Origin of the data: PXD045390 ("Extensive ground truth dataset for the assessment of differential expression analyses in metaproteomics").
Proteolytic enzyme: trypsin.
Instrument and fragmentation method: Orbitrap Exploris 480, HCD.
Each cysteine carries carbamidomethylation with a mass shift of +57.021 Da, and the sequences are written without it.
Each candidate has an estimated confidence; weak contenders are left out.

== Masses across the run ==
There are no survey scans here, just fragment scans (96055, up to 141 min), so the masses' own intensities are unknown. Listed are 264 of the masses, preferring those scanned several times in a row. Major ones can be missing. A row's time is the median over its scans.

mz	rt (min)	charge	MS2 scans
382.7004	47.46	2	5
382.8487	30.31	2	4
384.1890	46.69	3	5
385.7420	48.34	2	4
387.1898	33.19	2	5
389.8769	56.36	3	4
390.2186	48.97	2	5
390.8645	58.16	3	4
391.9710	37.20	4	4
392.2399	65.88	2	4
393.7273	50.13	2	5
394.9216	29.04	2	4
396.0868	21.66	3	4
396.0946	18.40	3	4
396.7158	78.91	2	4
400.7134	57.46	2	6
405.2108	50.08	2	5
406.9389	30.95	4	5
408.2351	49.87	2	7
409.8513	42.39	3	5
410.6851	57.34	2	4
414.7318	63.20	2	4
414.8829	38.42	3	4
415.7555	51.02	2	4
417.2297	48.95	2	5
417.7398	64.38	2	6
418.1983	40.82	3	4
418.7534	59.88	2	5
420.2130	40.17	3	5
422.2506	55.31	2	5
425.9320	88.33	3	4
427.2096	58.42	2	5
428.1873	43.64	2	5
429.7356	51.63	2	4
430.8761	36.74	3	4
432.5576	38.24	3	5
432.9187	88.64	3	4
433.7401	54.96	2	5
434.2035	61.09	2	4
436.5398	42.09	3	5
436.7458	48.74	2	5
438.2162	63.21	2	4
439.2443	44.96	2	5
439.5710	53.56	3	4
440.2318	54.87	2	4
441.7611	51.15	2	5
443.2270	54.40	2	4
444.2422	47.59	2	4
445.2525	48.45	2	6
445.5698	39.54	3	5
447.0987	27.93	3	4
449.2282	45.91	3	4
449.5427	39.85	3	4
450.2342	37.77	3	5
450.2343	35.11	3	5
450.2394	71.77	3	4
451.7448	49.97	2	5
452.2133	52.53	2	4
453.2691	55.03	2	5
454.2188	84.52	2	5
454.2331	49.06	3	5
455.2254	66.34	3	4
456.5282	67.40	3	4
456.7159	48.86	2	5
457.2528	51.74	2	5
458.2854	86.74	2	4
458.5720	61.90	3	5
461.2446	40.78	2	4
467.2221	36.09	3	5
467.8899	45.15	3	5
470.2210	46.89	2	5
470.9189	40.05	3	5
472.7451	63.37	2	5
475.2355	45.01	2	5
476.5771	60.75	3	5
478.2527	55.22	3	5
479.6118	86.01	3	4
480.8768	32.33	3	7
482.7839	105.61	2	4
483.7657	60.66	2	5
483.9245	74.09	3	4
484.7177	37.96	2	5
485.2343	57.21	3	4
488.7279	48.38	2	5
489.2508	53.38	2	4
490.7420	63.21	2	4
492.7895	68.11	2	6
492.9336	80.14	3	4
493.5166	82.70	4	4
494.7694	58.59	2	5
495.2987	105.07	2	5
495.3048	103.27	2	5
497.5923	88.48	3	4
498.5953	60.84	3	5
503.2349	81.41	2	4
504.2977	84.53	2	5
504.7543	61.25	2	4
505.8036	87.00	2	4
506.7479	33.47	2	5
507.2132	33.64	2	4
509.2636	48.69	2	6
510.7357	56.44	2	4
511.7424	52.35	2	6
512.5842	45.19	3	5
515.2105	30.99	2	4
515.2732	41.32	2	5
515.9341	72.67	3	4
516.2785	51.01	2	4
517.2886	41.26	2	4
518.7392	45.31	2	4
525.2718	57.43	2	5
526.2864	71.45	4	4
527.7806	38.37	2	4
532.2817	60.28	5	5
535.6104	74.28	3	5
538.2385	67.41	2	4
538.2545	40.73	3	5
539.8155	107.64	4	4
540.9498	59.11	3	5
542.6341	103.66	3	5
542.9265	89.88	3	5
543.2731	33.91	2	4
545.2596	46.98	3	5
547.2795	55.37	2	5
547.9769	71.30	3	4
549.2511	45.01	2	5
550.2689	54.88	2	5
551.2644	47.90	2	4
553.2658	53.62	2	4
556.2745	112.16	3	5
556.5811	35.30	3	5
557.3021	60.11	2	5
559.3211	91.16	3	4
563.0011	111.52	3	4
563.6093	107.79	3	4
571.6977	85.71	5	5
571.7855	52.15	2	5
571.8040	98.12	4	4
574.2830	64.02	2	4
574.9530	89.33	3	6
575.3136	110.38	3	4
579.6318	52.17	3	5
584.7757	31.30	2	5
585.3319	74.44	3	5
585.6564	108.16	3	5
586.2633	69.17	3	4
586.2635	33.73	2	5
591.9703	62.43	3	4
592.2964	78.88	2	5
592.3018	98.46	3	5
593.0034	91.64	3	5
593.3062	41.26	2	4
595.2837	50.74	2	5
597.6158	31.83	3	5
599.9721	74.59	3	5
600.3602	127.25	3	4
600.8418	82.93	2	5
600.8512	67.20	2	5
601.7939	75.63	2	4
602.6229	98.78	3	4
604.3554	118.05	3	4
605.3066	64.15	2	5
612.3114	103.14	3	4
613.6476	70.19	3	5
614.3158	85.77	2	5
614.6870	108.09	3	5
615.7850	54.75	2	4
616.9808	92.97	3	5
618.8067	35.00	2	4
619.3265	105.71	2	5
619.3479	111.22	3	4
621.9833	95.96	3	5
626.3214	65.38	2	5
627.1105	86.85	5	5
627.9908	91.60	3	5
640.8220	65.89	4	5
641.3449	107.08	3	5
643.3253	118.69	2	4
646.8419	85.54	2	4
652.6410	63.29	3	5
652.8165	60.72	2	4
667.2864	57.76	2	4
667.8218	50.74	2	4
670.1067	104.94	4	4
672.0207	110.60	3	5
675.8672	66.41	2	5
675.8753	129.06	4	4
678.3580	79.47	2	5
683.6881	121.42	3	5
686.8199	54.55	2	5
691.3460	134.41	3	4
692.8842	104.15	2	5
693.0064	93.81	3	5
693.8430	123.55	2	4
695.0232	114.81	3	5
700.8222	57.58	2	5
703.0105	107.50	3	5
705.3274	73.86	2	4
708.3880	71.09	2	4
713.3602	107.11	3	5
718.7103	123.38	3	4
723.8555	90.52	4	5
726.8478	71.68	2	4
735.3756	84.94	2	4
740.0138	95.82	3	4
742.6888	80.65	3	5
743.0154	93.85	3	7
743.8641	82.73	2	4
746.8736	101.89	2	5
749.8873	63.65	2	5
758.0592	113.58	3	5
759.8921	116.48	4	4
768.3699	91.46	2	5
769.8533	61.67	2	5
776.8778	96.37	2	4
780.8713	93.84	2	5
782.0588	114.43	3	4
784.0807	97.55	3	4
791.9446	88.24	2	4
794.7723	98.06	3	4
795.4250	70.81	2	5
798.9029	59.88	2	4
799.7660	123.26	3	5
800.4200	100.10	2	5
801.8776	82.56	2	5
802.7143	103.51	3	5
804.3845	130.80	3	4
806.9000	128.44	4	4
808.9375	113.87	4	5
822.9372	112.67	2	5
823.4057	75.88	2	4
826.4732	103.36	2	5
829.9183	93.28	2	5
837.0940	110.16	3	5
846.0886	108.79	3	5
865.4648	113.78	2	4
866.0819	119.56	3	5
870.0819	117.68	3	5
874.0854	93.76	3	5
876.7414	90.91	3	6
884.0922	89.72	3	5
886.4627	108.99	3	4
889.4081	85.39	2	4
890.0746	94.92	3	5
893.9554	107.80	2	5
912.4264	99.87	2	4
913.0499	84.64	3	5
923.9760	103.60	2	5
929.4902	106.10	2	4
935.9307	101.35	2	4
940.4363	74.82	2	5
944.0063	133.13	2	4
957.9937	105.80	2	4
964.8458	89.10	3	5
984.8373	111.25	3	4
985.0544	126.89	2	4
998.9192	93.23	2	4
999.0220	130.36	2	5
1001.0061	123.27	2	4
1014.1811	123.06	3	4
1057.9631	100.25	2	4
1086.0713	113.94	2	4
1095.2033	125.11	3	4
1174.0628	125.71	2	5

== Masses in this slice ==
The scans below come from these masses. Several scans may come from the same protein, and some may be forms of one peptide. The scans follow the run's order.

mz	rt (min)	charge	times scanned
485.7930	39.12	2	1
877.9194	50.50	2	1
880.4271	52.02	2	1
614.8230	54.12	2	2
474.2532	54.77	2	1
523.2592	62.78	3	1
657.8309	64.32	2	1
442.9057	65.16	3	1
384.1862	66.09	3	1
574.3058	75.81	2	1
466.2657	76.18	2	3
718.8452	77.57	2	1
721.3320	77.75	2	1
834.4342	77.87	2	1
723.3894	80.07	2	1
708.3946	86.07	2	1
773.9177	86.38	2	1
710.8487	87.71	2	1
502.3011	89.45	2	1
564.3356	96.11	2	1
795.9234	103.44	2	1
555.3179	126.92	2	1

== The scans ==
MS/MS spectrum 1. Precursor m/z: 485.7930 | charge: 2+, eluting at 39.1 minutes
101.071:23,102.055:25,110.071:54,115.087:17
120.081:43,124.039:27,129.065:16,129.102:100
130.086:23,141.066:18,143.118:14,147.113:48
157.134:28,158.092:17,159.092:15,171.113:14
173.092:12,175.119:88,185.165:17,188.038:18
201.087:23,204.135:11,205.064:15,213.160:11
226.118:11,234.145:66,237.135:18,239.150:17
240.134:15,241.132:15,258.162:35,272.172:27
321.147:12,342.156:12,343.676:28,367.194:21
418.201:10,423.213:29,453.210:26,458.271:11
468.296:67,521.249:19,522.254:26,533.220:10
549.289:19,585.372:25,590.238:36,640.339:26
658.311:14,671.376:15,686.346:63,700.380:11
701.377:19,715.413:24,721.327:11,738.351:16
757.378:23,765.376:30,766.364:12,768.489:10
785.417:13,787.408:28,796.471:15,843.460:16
Matches: not identified

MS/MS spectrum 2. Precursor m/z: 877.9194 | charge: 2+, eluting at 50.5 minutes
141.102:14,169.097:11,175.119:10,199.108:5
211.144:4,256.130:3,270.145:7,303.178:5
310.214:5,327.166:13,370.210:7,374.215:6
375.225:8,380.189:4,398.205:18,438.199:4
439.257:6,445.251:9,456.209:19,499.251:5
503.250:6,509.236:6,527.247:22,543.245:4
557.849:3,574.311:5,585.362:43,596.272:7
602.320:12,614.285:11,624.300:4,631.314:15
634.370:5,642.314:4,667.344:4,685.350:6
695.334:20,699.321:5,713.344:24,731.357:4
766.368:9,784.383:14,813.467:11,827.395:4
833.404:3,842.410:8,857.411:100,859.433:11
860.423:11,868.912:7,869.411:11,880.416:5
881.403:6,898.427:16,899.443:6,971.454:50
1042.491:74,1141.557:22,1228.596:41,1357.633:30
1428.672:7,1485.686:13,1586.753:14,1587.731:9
Matches:
* APTGAESVANPEGEAAQR (confidence 99%)
Fragment annotation: a2 = 141.102, b2 = 169.097, y1 = 175.119, int PT = 199.108, int PTG = 256.130, b3 = 270.145, y2 = 303.178, b4 = 327.166, a5 = 370.210, y3 = 374.215, b5-H2O = 380.189, b5 = 398.205, y4 = 445.251, int PTGAE = 456.209, a6 = 499.251, b6-H2O = 509.236, b6 = 527.247, int PTGAES = 543.245, b7-H2O = 596.272, b7 = 614.285, y6 = 631.314, a8 = 685.350, b8-H2O = 695.334, b8 = 713.344, b9-H2O = 766.368, b9 = 784.383, y17-H2O++ = 833.404, y8 = 857.411, p-H2O++ = 868.912, p-NH3++ = 869.411, b10-H2O = 880.416, b10-NH3 = 881.403, b10 = 898.427, y9 = 971.454, y10 = 1042.491, y11 = 1141.557, y12 = 1228.596, y13 = 1357.633, y14 = 1428.672, y15 = 1485.686, y16 = 1586.753

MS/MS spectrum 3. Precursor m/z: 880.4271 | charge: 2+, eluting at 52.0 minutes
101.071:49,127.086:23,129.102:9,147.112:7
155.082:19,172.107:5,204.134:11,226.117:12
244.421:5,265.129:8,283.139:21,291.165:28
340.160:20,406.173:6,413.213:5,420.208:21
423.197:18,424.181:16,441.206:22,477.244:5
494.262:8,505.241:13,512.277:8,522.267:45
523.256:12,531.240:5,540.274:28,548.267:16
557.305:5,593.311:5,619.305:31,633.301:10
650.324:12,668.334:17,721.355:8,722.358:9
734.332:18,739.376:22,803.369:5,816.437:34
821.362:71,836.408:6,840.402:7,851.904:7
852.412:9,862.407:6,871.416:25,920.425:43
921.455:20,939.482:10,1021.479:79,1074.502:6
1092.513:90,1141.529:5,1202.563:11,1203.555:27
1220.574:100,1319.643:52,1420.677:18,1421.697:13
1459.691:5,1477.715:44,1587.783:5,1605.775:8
Matches:
* GPQGTVQATVSDAQESGK (confidence 99%)
Fragment annotation: imm. Q = 101.071, a2 = 127.086, y1-H2O = 129.102, y1 = 147.112, b2 = 155.082, y2 = 204.134, int PQ = 226.117, b3-H2O = 265.129, b3 = 283.139, y3 = 291.165, b4 = 340.160, a5 = 413.213, y4 = 420.208, b5-H2O = 423.197, b5-NH3 = 424.181, b5 = 441.206, a6 = 512.277, b6-H2O = 522.267, b6-NH3 = 523.256, y5-NH3 = 531.240, b6 = 540.274, y5 = 548.267, y6 = 619.305, b7-H2O = 650.324, b7 = 668.334, b8-H2O = 721.355, b8-NH3 = 722.358, y7 = 734.332, b8 = 739.376, y8 = 821.362, y17++ = 851.904, y17++ isotope = 852.412, p-H2O++ = 871.416, y9 = 920.425, b10 = 939.482, y10 = 1021.479, y11-H2O = 1074.502, y11 = 1092.513, b12 = 1141.529, y12-H2O = 1202.563, y12-NH3 = 1203.555, y12 = 1220.574, y13 = 1319.643, y14 = 1420.677, y15-H2O = 1459.691, y15 = 1477.715, y16-H2O = 1587.783, y16 = 1605.775

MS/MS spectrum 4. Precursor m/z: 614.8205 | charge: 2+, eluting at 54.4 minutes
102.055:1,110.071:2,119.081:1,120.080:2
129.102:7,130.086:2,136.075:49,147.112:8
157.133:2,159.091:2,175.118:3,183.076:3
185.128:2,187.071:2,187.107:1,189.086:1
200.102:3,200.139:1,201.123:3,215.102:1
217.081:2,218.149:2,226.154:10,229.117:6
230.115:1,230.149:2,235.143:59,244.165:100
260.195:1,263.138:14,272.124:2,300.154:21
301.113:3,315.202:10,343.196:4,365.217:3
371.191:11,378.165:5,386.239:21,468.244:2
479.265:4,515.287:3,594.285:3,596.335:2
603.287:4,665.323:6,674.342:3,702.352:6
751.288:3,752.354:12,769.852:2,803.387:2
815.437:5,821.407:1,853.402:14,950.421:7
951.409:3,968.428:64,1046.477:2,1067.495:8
Matches:
* GENLLVNGEQR (confidence 75%)
Fragment annotation: imm. E = 102.055, y1 = 175.118, b2 = 187.071, b3 = 301.113, y5 = 603.287, y6 = 702.352, y7 = 815.437
Probable second peptide in the scan: YVDTSADNFAK, charge 2, m/z 615.78; its peaks: y1 = 147.112, y2 = 218.149, b2 = 263.138, y3 = 365.217, b3 = 378.165, y5 = 594.285, y6 = 665.323, y7 = 752.354, y8 = 853.402, y9 = 968.428, y10 = 1067.495

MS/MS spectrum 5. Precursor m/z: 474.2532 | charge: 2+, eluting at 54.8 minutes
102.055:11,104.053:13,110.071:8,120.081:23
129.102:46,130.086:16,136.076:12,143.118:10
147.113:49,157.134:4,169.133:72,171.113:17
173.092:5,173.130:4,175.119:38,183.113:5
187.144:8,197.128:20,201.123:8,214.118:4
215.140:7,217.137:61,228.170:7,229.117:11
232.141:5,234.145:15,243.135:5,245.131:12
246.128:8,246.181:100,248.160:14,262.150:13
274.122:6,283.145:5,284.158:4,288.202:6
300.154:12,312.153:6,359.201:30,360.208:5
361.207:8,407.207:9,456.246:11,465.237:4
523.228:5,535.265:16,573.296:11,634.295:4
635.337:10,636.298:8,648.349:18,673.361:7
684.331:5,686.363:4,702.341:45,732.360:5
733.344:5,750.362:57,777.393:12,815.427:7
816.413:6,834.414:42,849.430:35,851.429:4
Matches:
* LGELQTMR (confidence 99%)
Fragment annotation: imm. E = 102.055, imm. M = 104.053, a2 = 143.118, b2 = 171.113, y1 = 175.119, b3 = 300.154, y3 = 407.207, y4 = 535.265, y5 = 648.349, y6 = 777.393, y7 = 834.414

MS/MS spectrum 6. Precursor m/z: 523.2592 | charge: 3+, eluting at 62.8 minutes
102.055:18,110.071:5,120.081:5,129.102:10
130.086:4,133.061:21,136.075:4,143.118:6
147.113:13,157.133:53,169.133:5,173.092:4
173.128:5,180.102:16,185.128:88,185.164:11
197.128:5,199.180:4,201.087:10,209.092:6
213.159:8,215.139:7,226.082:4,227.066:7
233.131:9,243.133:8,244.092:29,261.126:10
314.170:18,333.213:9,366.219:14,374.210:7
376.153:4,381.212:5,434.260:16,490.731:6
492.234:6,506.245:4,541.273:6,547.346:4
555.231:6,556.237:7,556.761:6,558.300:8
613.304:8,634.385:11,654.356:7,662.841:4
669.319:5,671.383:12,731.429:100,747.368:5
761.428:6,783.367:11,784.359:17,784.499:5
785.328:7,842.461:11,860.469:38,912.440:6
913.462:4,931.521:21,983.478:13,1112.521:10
Matches:
* DQVLEAEELEQHK (confidence 99%)
Fragment annotation: imm. E = 102.055, imm. H = 110.071, y1-H2O = 129.102, y1-NH3 = 130.086, y1 = 147.113, b2-H2O = 226.082, b2-NH3 = 227.066, b2 = 244.092, y4 = 541.273, y9++ = 556.761, y10++ = 613.304, y5 = 654.356, y11++ = 662.841, y7 = 912.440, y8 = 983.478, y9 = 1112.521
Probable second peptide in the scan: LAEPSLTSVK, charge 2, m/z 522.80; its peaks: b2 = 185.128, b3 = 314.170, y3 = 333.213, y4 = 434.260, y5 = 547.346, y7 = 731.429, y8 = 860.469

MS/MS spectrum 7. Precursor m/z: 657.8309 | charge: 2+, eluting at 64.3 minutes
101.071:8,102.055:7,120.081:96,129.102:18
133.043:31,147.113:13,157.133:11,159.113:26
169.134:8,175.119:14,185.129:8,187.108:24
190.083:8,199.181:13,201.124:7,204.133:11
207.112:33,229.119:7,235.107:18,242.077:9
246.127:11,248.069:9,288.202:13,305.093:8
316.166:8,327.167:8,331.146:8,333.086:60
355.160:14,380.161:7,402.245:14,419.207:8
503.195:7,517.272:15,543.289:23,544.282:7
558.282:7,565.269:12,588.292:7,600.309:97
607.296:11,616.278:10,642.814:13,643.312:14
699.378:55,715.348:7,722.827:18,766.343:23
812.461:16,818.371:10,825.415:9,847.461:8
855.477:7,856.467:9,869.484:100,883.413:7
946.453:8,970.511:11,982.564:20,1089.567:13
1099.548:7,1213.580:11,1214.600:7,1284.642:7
Matches:
* GDCIGLVGPNGAGK (confidence 99%)
Fragment annotation: y1-H2O = 129.102, imm. C(cam) = 133.043, y1 = 147.113, y2-NH3 = 187.108, y2 = 204.133, a3 = 305.093, int CIG = 331.146, b3 = 333.086, b5 = 503.195, y6 = 543.289, y7 = 600.309, b6 = 616.278, y8 = 699.378, b7 = 715.348, y9 = 812.461, y10 = 869.484, y11 = 982.564

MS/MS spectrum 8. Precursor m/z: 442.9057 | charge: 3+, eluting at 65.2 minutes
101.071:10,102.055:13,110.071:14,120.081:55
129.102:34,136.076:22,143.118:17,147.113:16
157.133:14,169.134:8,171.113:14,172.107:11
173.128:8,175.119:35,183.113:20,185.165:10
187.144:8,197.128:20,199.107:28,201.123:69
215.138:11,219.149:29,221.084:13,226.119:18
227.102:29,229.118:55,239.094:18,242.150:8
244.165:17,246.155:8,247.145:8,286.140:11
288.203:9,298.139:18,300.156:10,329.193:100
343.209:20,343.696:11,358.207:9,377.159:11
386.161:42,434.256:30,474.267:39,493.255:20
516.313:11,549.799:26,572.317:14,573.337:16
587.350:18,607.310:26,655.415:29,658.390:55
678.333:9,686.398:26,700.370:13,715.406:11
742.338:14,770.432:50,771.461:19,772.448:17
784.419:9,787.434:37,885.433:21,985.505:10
Matches:
* LDIGDLQKDPGR (confidence 99%)
Fragment annotation: imm. Q = 101.071, y1 = 175.119, a2 = 201.123, b2 = 229.118, int DIG = 286.140, y3 = 329.193, y9++ = 493.255, y10++ = 549.799, y5 = 572.317, y11++ = 607.310, y6 = 700.370, y9 = 985.505

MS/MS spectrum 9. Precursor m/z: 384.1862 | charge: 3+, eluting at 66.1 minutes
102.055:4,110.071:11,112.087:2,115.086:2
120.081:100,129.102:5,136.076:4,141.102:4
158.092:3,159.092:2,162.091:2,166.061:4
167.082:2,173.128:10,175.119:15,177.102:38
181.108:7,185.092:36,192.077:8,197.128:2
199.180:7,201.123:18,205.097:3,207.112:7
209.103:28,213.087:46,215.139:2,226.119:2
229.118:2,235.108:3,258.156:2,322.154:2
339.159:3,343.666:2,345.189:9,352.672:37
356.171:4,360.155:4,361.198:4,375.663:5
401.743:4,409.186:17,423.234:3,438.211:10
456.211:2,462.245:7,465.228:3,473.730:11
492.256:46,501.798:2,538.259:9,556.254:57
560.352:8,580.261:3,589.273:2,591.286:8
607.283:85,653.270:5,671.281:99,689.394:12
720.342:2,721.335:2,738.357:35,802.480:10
Matches:
* GFAHFETWR (confidence 99%)
Fragment annotation: imm. E = 102.055, imm. H = 110.071, imm. R-NH3 = 112.087, imm. F = 120.081, y1-NH3 = 158.092, imm. W = 159.092, y1 = 175.119, a2 = 177.102, int AH-CO = 181.108, b2 = 205.097, int AH = 209.103, int FAH = 356.171, y2 = 361.198, y6++ = 438.211, y3 = 462.245, y7++ = 473.730, y8-H2O++ = 538.259, y4 = 591.286, y5-H2O = 720.342, y5-NH3 = 721.335, y5 = 738.357

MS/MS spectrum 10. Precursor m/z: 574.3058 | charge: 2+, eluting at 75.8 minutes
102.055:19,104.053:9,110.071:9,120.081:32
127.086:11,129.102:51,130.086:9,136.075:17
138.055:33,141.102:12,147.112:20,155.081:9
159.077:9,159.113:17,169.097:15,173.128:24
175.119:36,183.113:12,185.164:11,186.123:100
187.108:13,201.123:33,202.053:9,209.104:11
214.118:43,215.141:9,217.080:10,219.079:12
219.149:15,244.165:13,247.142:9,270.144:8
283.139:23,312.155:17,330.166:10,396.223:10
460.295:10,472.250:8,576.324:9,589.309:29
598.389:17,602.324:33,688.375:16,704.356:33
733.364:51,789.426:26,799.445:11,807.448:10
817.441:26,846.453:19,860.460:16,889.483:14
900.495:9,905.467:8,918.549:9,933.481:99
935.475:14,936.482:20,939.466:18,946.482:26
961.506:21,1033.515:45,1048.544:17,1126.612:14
Matches:
* VSTATVWLDR (confidence 99%)
Fragment annotation: a2 = 159.113, b2-H2O = 169.097, y1 = 175.119, b2 = 187.108, b3-H2O = 270.144, y8-H2O++ = 472.250, y4 = 589.309, y5 = 688.375, y6 = 789.426, y7 = 860.460, y8 = 961.506, y9 = 1048.544

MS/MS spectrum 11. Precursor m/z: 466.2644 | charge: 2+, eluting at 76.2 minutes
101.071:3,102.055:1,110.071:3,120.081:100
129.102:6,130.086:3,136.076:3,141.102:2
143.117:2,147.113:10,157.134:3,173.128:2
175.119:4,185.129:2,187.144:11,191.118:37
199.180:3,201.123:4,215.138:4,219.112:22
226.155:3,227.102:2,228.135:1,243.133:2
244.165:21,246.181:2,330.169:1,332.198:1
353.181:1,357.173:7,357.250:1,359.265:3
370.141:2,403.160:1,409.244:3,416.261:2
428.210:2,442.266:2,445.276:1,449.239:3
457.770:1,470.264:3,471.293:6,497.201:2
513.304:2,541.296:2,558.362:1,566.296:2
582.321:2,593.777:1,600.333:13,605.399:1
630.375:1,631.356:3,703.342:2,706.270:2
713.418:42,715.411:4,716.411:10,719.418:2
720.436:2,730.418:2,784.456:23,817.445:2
Matches:
* FALENLPK (confidence 99%)
Fragment annotation: imm. E = 102.055, imm. F = 120.081, y1-H2O = 129.102, y1-NH3 = 130.086, y1 = 147.113, int AL-CO = 157.134, int AL = 185.129, a2 = 191.118, int LE-CO = 215.138, b2 = 219.112, y2-H2O = 226.155, int NL = 228.135, int LE = 243.133, y2 = 244.165, b3 = 332.198, y3 = 357.250, int LENL = 470.264, y4 = 471.293, y5-H2O = 582.321, y5 = 600.333, y6 = 713.418, y7 = 784.456

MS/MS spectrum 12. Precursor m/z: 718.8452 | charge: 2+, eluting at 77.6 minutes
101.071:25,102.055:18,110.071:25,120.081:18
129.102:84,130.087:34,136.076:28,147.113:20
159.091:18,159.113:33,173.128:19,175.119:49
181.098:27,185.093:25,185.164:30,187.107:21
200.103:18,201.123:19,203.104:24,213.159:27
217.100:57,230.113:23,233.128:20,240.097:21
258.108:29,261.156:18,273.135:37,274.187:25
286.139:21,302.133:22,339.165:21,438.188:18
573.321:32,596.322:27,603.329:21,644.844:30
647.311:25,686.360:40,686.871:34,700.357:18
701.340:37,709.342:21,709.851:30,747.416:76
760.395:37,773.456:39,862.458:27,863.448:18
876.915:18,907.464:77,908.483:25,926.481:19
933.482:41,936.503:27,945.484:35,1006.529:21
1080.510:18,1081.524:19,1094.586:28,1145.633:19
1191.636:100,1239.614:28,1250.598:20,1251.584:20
Matches:
* EQVM(ox)ADPNLFTR (confidence 99%)
Fragment annotation: imm. Q = 101.071, a1 = 102.055, imm. F = 120.081, y1 = 175.119, a2 = 230.113, b2-H2O = 240.097, b2 = 258.108, b3-H2O = 339.165, p-H2O++ = 709.851, y6 = 747.416, y7 = 862.458, y8 = 933.482, y9 = 1080.510

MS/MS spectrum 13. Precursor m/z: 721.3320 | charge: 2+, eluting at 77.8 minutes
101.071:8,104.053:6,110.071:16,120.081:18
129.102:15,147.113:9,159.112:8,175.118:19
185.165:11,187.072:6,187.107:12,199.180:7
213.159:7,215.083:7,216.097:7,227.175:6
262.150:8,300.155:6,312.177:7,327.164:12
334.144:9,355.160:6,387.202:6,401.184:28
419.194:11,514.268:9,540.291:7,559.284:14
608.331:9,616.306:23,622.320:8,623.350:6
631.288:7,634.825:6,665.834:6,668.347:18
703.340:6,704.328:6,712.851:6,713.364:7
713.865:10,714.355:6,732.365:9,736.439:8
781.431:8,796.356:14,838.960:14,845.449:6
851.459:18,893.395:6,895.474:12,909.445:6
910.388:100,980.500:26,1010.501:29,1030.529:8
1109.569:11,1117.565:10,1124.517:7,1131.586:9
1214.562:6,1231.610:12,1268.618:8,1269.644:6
Matches:
* SVMTIPSYADDSR (confidence 99%)
Fragment annotation: imm. M = 104.053, a2 = 159.112, y1 = 175.118, b2 = 187.107, y2 = 262.150, b4-H2O = 401.184, b4 = 419.194, b5-H2O = 514.268, y8 = 910.388, y10 = 1124.517

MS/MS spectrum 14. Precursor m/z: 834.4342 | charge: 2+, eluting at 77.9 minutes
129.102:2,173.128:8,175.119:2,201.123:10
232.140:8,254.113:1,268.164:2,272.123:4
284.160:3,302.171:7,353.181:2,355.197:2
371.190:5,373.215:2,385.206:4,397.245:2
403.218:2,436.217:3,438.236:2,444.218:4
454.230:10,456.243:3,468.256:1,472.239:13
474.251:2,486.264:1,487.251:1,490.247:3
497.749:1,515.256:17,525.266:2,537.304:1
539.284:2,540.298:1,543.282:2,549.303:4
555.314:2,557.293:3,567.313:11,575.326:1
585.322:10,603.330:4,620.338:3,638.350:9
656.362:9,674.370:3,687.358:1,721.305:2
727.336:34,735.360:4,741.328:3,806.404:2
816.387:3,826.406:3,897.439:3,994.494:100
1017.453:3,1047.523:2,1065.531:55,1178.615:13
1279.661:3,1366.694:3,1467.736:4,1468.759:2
Matches:
* TVTSTIAPAVPDAPDGR (confidence 99%)
Fragment annotation: a2 = 173.128, y1 = 175.119, b2 = 201.123, y2 = 232.140, int PAV = 268.164, b3-H2O = 284.160, b3 = 302.171, b4-H2O = 371.190, int TSTI = 403.218, y4 = 444.218, b5-H2O = 472.239, b5 = 490.247, y10++ = 497.749, y5 = 515.256, b6-H2O = 585.322, b6 = 603.330, b7-H2O = 656.362, b7 = 674.370, y7 = 727.336, y8 = 826.406, y9 = 897.439, y10 = 994.494, y11-H2O = 1047.523, y11 = 1065.531, y12 = 1178.615, y13 = 1279.661, y14 = 1366.694, y15 = 1467.736

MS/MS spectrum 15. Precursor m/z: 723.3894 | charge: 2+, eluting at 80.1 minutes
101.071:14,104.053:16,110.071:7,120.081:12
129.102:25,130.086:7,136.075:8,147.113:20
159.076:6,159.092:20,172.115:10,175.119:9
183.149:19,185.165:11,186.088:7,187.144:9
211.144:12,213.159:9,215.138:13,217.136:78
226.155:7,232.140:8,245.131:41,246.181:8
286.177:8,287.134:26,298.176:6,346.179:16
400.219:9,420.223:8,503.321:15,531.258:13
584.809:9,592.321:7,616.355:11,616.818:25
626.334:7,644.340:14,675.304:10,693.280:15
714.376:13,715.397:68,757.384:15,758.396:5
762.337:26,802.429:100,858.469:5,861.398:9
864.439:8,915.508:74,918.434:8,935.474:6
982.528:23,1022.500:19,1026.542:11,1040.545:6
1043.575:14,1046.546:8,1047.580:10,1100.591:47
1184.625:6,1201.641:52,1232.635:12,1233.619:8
Matches:
* MLTGQLSPDSGIVK (confidence 99%)
Fragment annotation: imm. Q = 101.071, imm. M = 104.053, y1-H2O = 129.102, y1-NH3 = 130.086, y1 = 147.113, int TG = 159.076, int IV-CO = 185.165, int GQ = 186.088, int LT-CO = 187.144, int IV = 213.159, int LT = 215.138, a2 = 217.136, b2 = 245.131, y2 = 246.181, int TGQ = 287.134, int LSP = 298.176, b3 = 346.179, int LTGQ = 400.219, y5 = 503.321, b5 = 531.258, y12-H2O++ = 592.321, b6-H2O = 626.334, b6 = 644.340, p-H2O++ = 714.376, y7 = 715.397, y8 = 802.429, y9 = 915.508, y10-NH3 = 1026.542, y10 = 1043.575, y11 = 1100.591, y12 = 1201.641

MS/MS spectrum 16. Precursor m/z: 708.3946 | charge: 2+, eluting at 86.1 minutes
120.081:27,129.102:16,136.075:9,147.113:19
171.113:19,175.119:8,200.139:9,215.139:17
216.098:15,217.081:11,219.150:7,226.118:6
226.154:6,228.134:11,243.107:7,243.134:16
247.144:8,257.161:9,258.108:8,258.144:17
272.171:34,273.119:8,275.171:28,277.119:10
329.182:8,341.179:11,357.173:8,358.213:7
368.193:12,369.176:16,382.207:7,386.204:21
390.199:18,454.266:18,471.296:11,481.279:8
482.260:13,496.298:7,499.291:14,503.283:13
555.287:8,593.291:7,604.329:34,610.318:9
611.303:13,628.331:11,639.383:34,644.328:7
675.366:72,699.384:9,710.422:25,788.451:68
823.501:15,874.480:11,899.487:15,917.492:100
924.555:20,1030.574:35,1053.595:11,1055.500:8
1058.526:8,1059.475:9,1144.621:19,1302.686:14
Matches:
* LGTNLEIATLDQK (confidence 99%)
Fragment annotation: y1-H2O = 129.102, y1 = 147.113, b2 = 171.113, int NL-CO = 200.139, int TL = 215.139, int TN = 216.098, int NL = 228.134, int LE = 243.134, y2-H2O = 257.161, y2-NH3 = 258.144, int GTN = 273.119, y2 = 275.171, y6-H2O++ = 329.182, b4-H2O = 368.193, b4-NH3 = 369.176, b4 = 386.204, y3 = 390.199, b5-H2O = 481.279, b5-NH3 = 482.260, b5 = 499.291, y4 = 503.283, y5 = 604.329, b6-H2O = 610.318, b6-NH3 = 611.303, b6 = 628.331, y6 = 675.366, p-H2O++ = 699.384, y7 = 788.451, y8-H2O = 899.487, y8 = 917.492, y9 = 1030.574, y10 = 1144.621, y12 = 1302.686
Probable second peptide in the scan: TDFETLAPQGPIK, charge 2, m/z 708.87; its peaks: b2 = 217.081, y6 = 639.383, y7 = 710.422, y8 = 823.501, y9 = 924.555, y10 = 1053.595

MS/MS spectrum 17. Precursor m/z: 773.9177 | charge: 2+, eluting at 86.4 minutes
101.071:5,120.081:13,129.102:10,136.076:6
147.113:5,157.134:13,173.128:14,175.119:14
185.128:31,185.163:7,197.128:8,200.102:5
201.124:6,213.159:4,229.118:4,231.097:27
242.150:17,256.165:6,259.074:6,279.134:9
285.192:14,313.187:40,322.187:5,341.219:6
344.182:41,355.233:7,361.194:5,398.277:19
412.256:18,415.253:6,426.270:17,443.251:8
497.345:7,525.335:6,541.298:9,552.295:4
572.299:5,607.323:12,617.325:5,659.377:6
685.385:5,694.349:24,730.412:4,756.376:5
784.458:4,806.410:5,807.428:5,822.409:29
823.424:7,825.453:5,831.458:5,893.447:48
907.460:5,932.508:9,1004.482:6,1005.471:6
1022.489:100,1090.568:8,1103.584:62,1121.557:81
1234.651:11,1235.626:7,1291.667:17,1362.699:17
Matches:
* IAAGLVEAQSGEVFR (confidence 99%)
Fragment annotation: imm. Q = 101.071, imm. F = 120.081, a2 = 157.134, y1 = 175.119, b2 = 185.128, int LV-CO = 185.163, int AQ = 200.102, int VE-CO = 201.124, int LV = 213.159, int VE = 229.118, int AGL = 242.150, b3 = 256.165, a4 = 285.192, b4 = 313.187, y2 = 322.187, int AGLV = 341.219, a5 = 398.277, b5 = 426.270, a6 = 497.345, b6 = 525.335, y5 = 607.323, y6 = 694.349, y7 = 822.409, y8 = 893.447, y9-H2O = 1004.482, y9-NH3 = 1005.471, y9 = 1022.489, y10 = 1121.557, y11 = 1234.651, y12 = 1291.667, y13 = 1362.699

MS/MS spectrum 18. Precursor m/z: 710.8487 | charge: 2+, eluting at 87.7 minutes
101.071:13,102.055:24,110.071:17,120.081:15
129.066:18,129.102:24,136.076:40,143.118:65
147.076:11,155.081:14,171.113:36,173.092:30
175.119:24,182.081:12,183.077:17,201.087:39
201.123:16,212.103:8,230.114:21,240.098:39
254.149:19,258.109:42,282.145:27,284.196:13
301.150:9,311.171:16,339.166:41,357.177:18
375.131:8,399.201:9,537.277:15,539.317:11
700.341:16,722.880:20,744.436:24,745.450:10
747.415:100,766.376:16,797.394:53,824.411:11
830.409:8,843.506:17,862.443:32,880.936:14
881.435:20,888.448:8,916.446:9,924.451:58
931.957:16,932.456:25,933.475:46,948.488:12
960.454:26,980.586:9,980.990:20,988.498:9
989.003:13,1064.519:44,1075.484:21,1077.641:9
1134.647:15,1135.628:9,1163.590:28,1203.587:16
Against scan 12, the neutral mass is about 15.99 Da lighter. The peaks in common include that scan's b2, y1, y6, y7 and y8. Moved by the same mass: that scan's y9 to 1064.519.
Matches:
* EQVMADPNLFTR (confidence 98%)
Fragment annotation: imm. Q = 101.071, a1 = 102.055, imm. F = 120.081, y1 = 175.119, a2 = 230.114, b2-H2O = 240.098, b2 = 258.109, b3-H2O = 339.166, b3 = 357.177, y6 = 747.415, y7 = 862.443, y8-NH3 = 916.446, y8 = 933.475, y9 = 1064.519, y10 = 1163.590
Probable second peptide in the scan: GLISTQSGALKDYPYGFASR, charge 3, m/z 711.03; its peaks: b2 = 171.113, b3 = 284.196, y5 = 537.277, y6 = 700.341, y7 = 797.394, y8 = 960.454, y9 = 1075.484, y10 = 1203.587

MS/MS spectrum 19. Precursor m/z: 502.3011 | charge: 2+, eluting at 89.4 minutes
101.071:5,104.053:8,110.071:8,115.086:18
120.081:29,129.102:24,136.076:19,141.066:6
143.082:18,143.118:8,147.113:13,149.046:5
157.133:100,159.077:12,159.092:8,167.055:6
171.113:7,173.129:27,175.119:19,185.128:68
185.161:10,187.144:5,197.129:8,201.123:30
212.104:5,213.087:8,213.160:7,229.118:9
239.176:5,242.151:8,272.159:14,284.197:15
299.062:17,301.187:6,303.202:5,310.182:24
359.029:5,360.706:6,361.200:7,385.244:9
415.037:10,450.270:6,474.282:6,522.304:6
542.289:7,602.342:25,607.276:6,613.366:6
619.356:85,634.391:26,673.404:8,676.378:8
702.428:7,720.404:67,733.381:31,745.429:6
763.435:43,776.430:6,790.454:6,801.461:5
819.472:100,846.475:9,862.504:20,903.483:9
Matches:
* AIVTPFSIR (confidence 99%)
Fragment annotation: imm. F = 120.081, a2 = 157.133, int VT-CO = 173.129, y1 = 175.119, b2 = 185.128, int VT = 201.123, int IV = 213.160, b3 = 284.197, y5++ = 310.182, y6++ = 360.706, b4 = 385.244, y4 = 522.304, y5 = 619.356, y6 = 720.404, y7-H2O = 801.461, y7 = 819.472
Probable second peptide in the scan: AAVEALFGVK, charge 2, m/z 502.79; its peaks: b2 = 143.082, y1 = 147.113, b3 = 242.151, y3 = 303.202, y4 = 450.270, y6 = 634.391, y7 = 763.435, y8 = 862.504

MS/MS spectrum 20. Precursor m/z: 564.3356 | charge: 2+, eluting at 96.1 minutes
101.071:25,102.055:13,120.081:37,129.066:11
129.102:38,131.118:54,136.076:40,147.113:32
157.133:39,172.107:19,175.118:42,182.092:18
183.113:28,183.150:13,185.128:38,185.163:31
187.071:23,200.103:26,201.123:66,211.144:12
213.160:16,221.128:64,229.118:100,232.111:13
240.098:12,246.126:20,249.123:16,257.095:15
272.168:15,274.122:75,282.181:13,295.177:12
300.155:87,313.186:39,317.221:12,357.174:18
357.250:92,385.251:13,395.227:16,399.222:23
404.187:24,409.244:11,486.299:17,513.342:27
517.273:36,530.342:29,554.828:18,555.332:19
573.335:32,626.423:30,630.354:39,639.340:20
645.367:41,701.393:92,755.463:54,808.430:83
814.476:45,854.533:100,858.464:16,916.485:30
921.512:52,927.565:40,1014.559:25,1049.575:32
Matches:
* QALIALIGGDR picked at isotope +1 (confidence 99%)
Fragment annotation: a1 = 101.071, a2 = 172.107, y1 = 175.118, b2-H2O = 182.092, b2 = 200.103, b3-H2O = 295.177, b3 = 313.186, y4 = 404.187, b4-NH3 = 409.244, y5 = 517.273, p-H2O++ = 554.828, p-H2O++ isotope = 555.332, y6 = 630.354, y7 = 701.393, y8 = 814.476, y9 = 927.565

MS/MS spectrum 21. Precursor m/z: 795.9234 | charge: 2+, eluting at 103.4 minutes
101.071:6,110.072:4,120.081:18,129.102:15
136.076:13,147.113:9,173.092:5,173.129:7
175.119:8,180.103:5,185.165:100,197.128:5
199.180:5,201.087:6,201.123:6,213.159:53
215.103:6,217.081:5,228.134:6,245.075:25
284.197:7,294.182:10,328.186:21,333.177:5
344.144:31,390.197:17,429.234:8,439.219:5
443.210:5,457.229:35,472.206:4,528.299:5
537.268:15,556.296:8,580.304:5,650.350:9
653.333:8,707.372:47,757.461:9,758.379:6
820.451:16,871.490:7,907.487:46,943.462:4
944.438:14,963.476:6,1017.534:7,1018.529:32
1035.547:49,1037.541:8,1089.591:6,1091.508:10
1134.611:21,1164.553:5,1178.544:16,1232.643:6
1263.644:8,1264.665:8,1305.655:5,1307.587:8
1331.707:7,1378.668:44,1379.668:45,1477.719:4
Matches:
* LVDEVQSIGLFGGEK (confidence 99%)
Fragment annotation: imm. Q = 101.071, imm. F = 120.081, y1-H2O = 129.102, y1 = 147.113, int SI-CO = 173.129, a2 = 185.165, int SI = 201.123, b2 = 213.159, int VD = 215.103, int DE-CO = 217.081, int VQ = 228.134, int DE = 245.075, int IGL = 284.197, b3 = 328.186, y3 = 333.177, int VDE = 344.144, y4 = 390.197, a4 = 429.234, b4-H2O = 439.219, int VDEV = 443.210, b4 = 457.229, int DEVQ = 472.206, a5 = 528.299, y5 = 537.268, b5 = 556.296, y6 = 650.350, y7 = 707.372, y8 = 820.451, y9 = 907.487, y10-H2O = 1017.534, y10-NH3 = 1018.529, y10 = 1035.547, b10-NH3 = 1037.541, y11 = 1134.611, y12 = 1263.644, y13 = 1378.668, y13 isotope = 1379.668

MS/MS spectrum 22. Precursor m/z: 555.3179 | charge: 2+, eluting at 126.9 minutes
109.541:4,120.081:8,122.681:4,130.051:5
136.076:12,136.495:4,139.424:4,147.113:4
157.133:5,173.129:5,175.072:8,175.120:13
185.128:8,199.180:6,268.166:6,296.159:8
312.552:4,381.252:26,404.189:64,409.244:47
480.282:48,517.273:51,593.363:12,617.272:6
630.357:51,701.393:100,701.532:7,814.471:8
Matches:
* (pyro)-QALIALIGGDR (confidence 99%)
Fragment annotation: int AL-CO = 157.133, y1 = 175.120, int AL = 185.128, a3 = 268.166, b3 = 296.159, a4 = 381.252, y4 = 404.189, b4 = 409.244, b5 = 480.282, y5 = 517.273, b6 = 593.363, y6 = 630.357, y7 = 701.393, y8 = 814.471

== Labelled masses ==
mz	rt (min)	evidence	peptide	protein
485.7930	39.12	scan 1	unlabelled	-
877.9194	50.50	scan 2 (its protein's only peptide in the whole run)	APTGAESVANPEGEAAQR	Conserved hypothetical exported protein (Q1MIG1) (rests on one peptide)
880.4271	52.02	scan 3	GPQGTVQATVSDAQESGK	ATP-binding component of ABC transporter (Q1MAE6)
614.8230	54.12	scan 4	GENLLVNGEQR (uncertain)	ATP-binding component of ABC transporter (Q1MAE6), if the peptide is right
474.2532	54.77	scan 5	LGELQTMR	ATP-binding component of ABC transporter (Q1MAE6)
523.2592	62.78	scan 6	DQVLEAEELEQHK	ATP-binding component of ABC transporter (Q1MAE6)
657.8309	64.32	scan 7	GDCIGLVGPNGAGK	ATP-binding component of ABC transporter (Q1MAE6)
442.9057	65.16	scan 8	LDIGDLQKDPGR	DNA-directed DNA polymerase (Q1MA23)
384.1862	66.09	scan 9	GFAHFETWR	ATP-binding component of ABC transporter (Q1MAE6)
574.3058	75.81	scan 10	VSTATVWLDR	ATP-binding component of ABC transporter (Q1MAE6)
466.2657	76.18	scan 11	FALENLPK	ATP-binding component of ABC transporter (Q1MAE6)
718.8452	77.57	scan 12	EQVM(ox)ADPNLFTR	ATP-binding component of ABC transporter (Q1MAE6)
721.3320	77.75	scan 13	SVMTIPSYADDSR	DNA-directed DNA polymerase (Q1MA23)
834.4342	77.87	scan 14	TVTSTIAPAVPDAPDGR	ATP-binding component of ABC transporter (Q1MAE6)
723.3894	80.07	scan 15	MLTGQLSPDSGIVK	ATP-binding component of ABC transporter (Q1MAE6)
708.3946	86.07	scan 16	LGTNLEIATLDQK	ATP-binding component of ABC transporter (Q1MAE6)
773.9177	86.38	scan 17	IAAGLVEAQSGEVFR	ATP-binding component of ABC transporter (Q1MAE6)
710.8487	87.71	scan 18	EQVMADPNLFTR	ATP-binding component of ABC transporter (Q1MAE6)
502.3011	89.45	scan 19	AIVTPFSIR	ATP-binding component of ABC transporter (Q1MAE6)
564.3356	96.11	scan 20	QALIALIGGDR picked at isotope +1	DNA-directed DNA polymerase (Q1MA23)
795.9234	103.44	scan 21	LVDEVQSIGLFGGEK	DNA-directed DNA polymerase (Q1MA23)
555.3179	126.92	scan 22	(pyro)-QALIALIGGDR	DNA-directed DNA polymerase (Q1MA23)

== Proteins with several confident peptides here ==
- Scans 3, 5, 6, 7, 9, 10, 11, 12, 14, 15, 16, 17, 18 and 19: 13 peptides of ATP-binding component of ABC transporter (RL4609, Q1MAE6, Rhizobium johnstonii). These scans cover residues 50-64, 182-191, 200-221, 248-255, 263-280, 296-304, 308-321, 327-353, 467-483, 536-543 and 556-567 of its 605 residues. Scan 4 may belong here too.
- Scans 8, 13, 20, 21 and 22: 4 peptides of DNA-directed DNA polymerase (RL4734, Q1MA23, Rhizobium johnstonii). These scans cover residues 57-83, 135-147 and 170-180 of its 346 residues.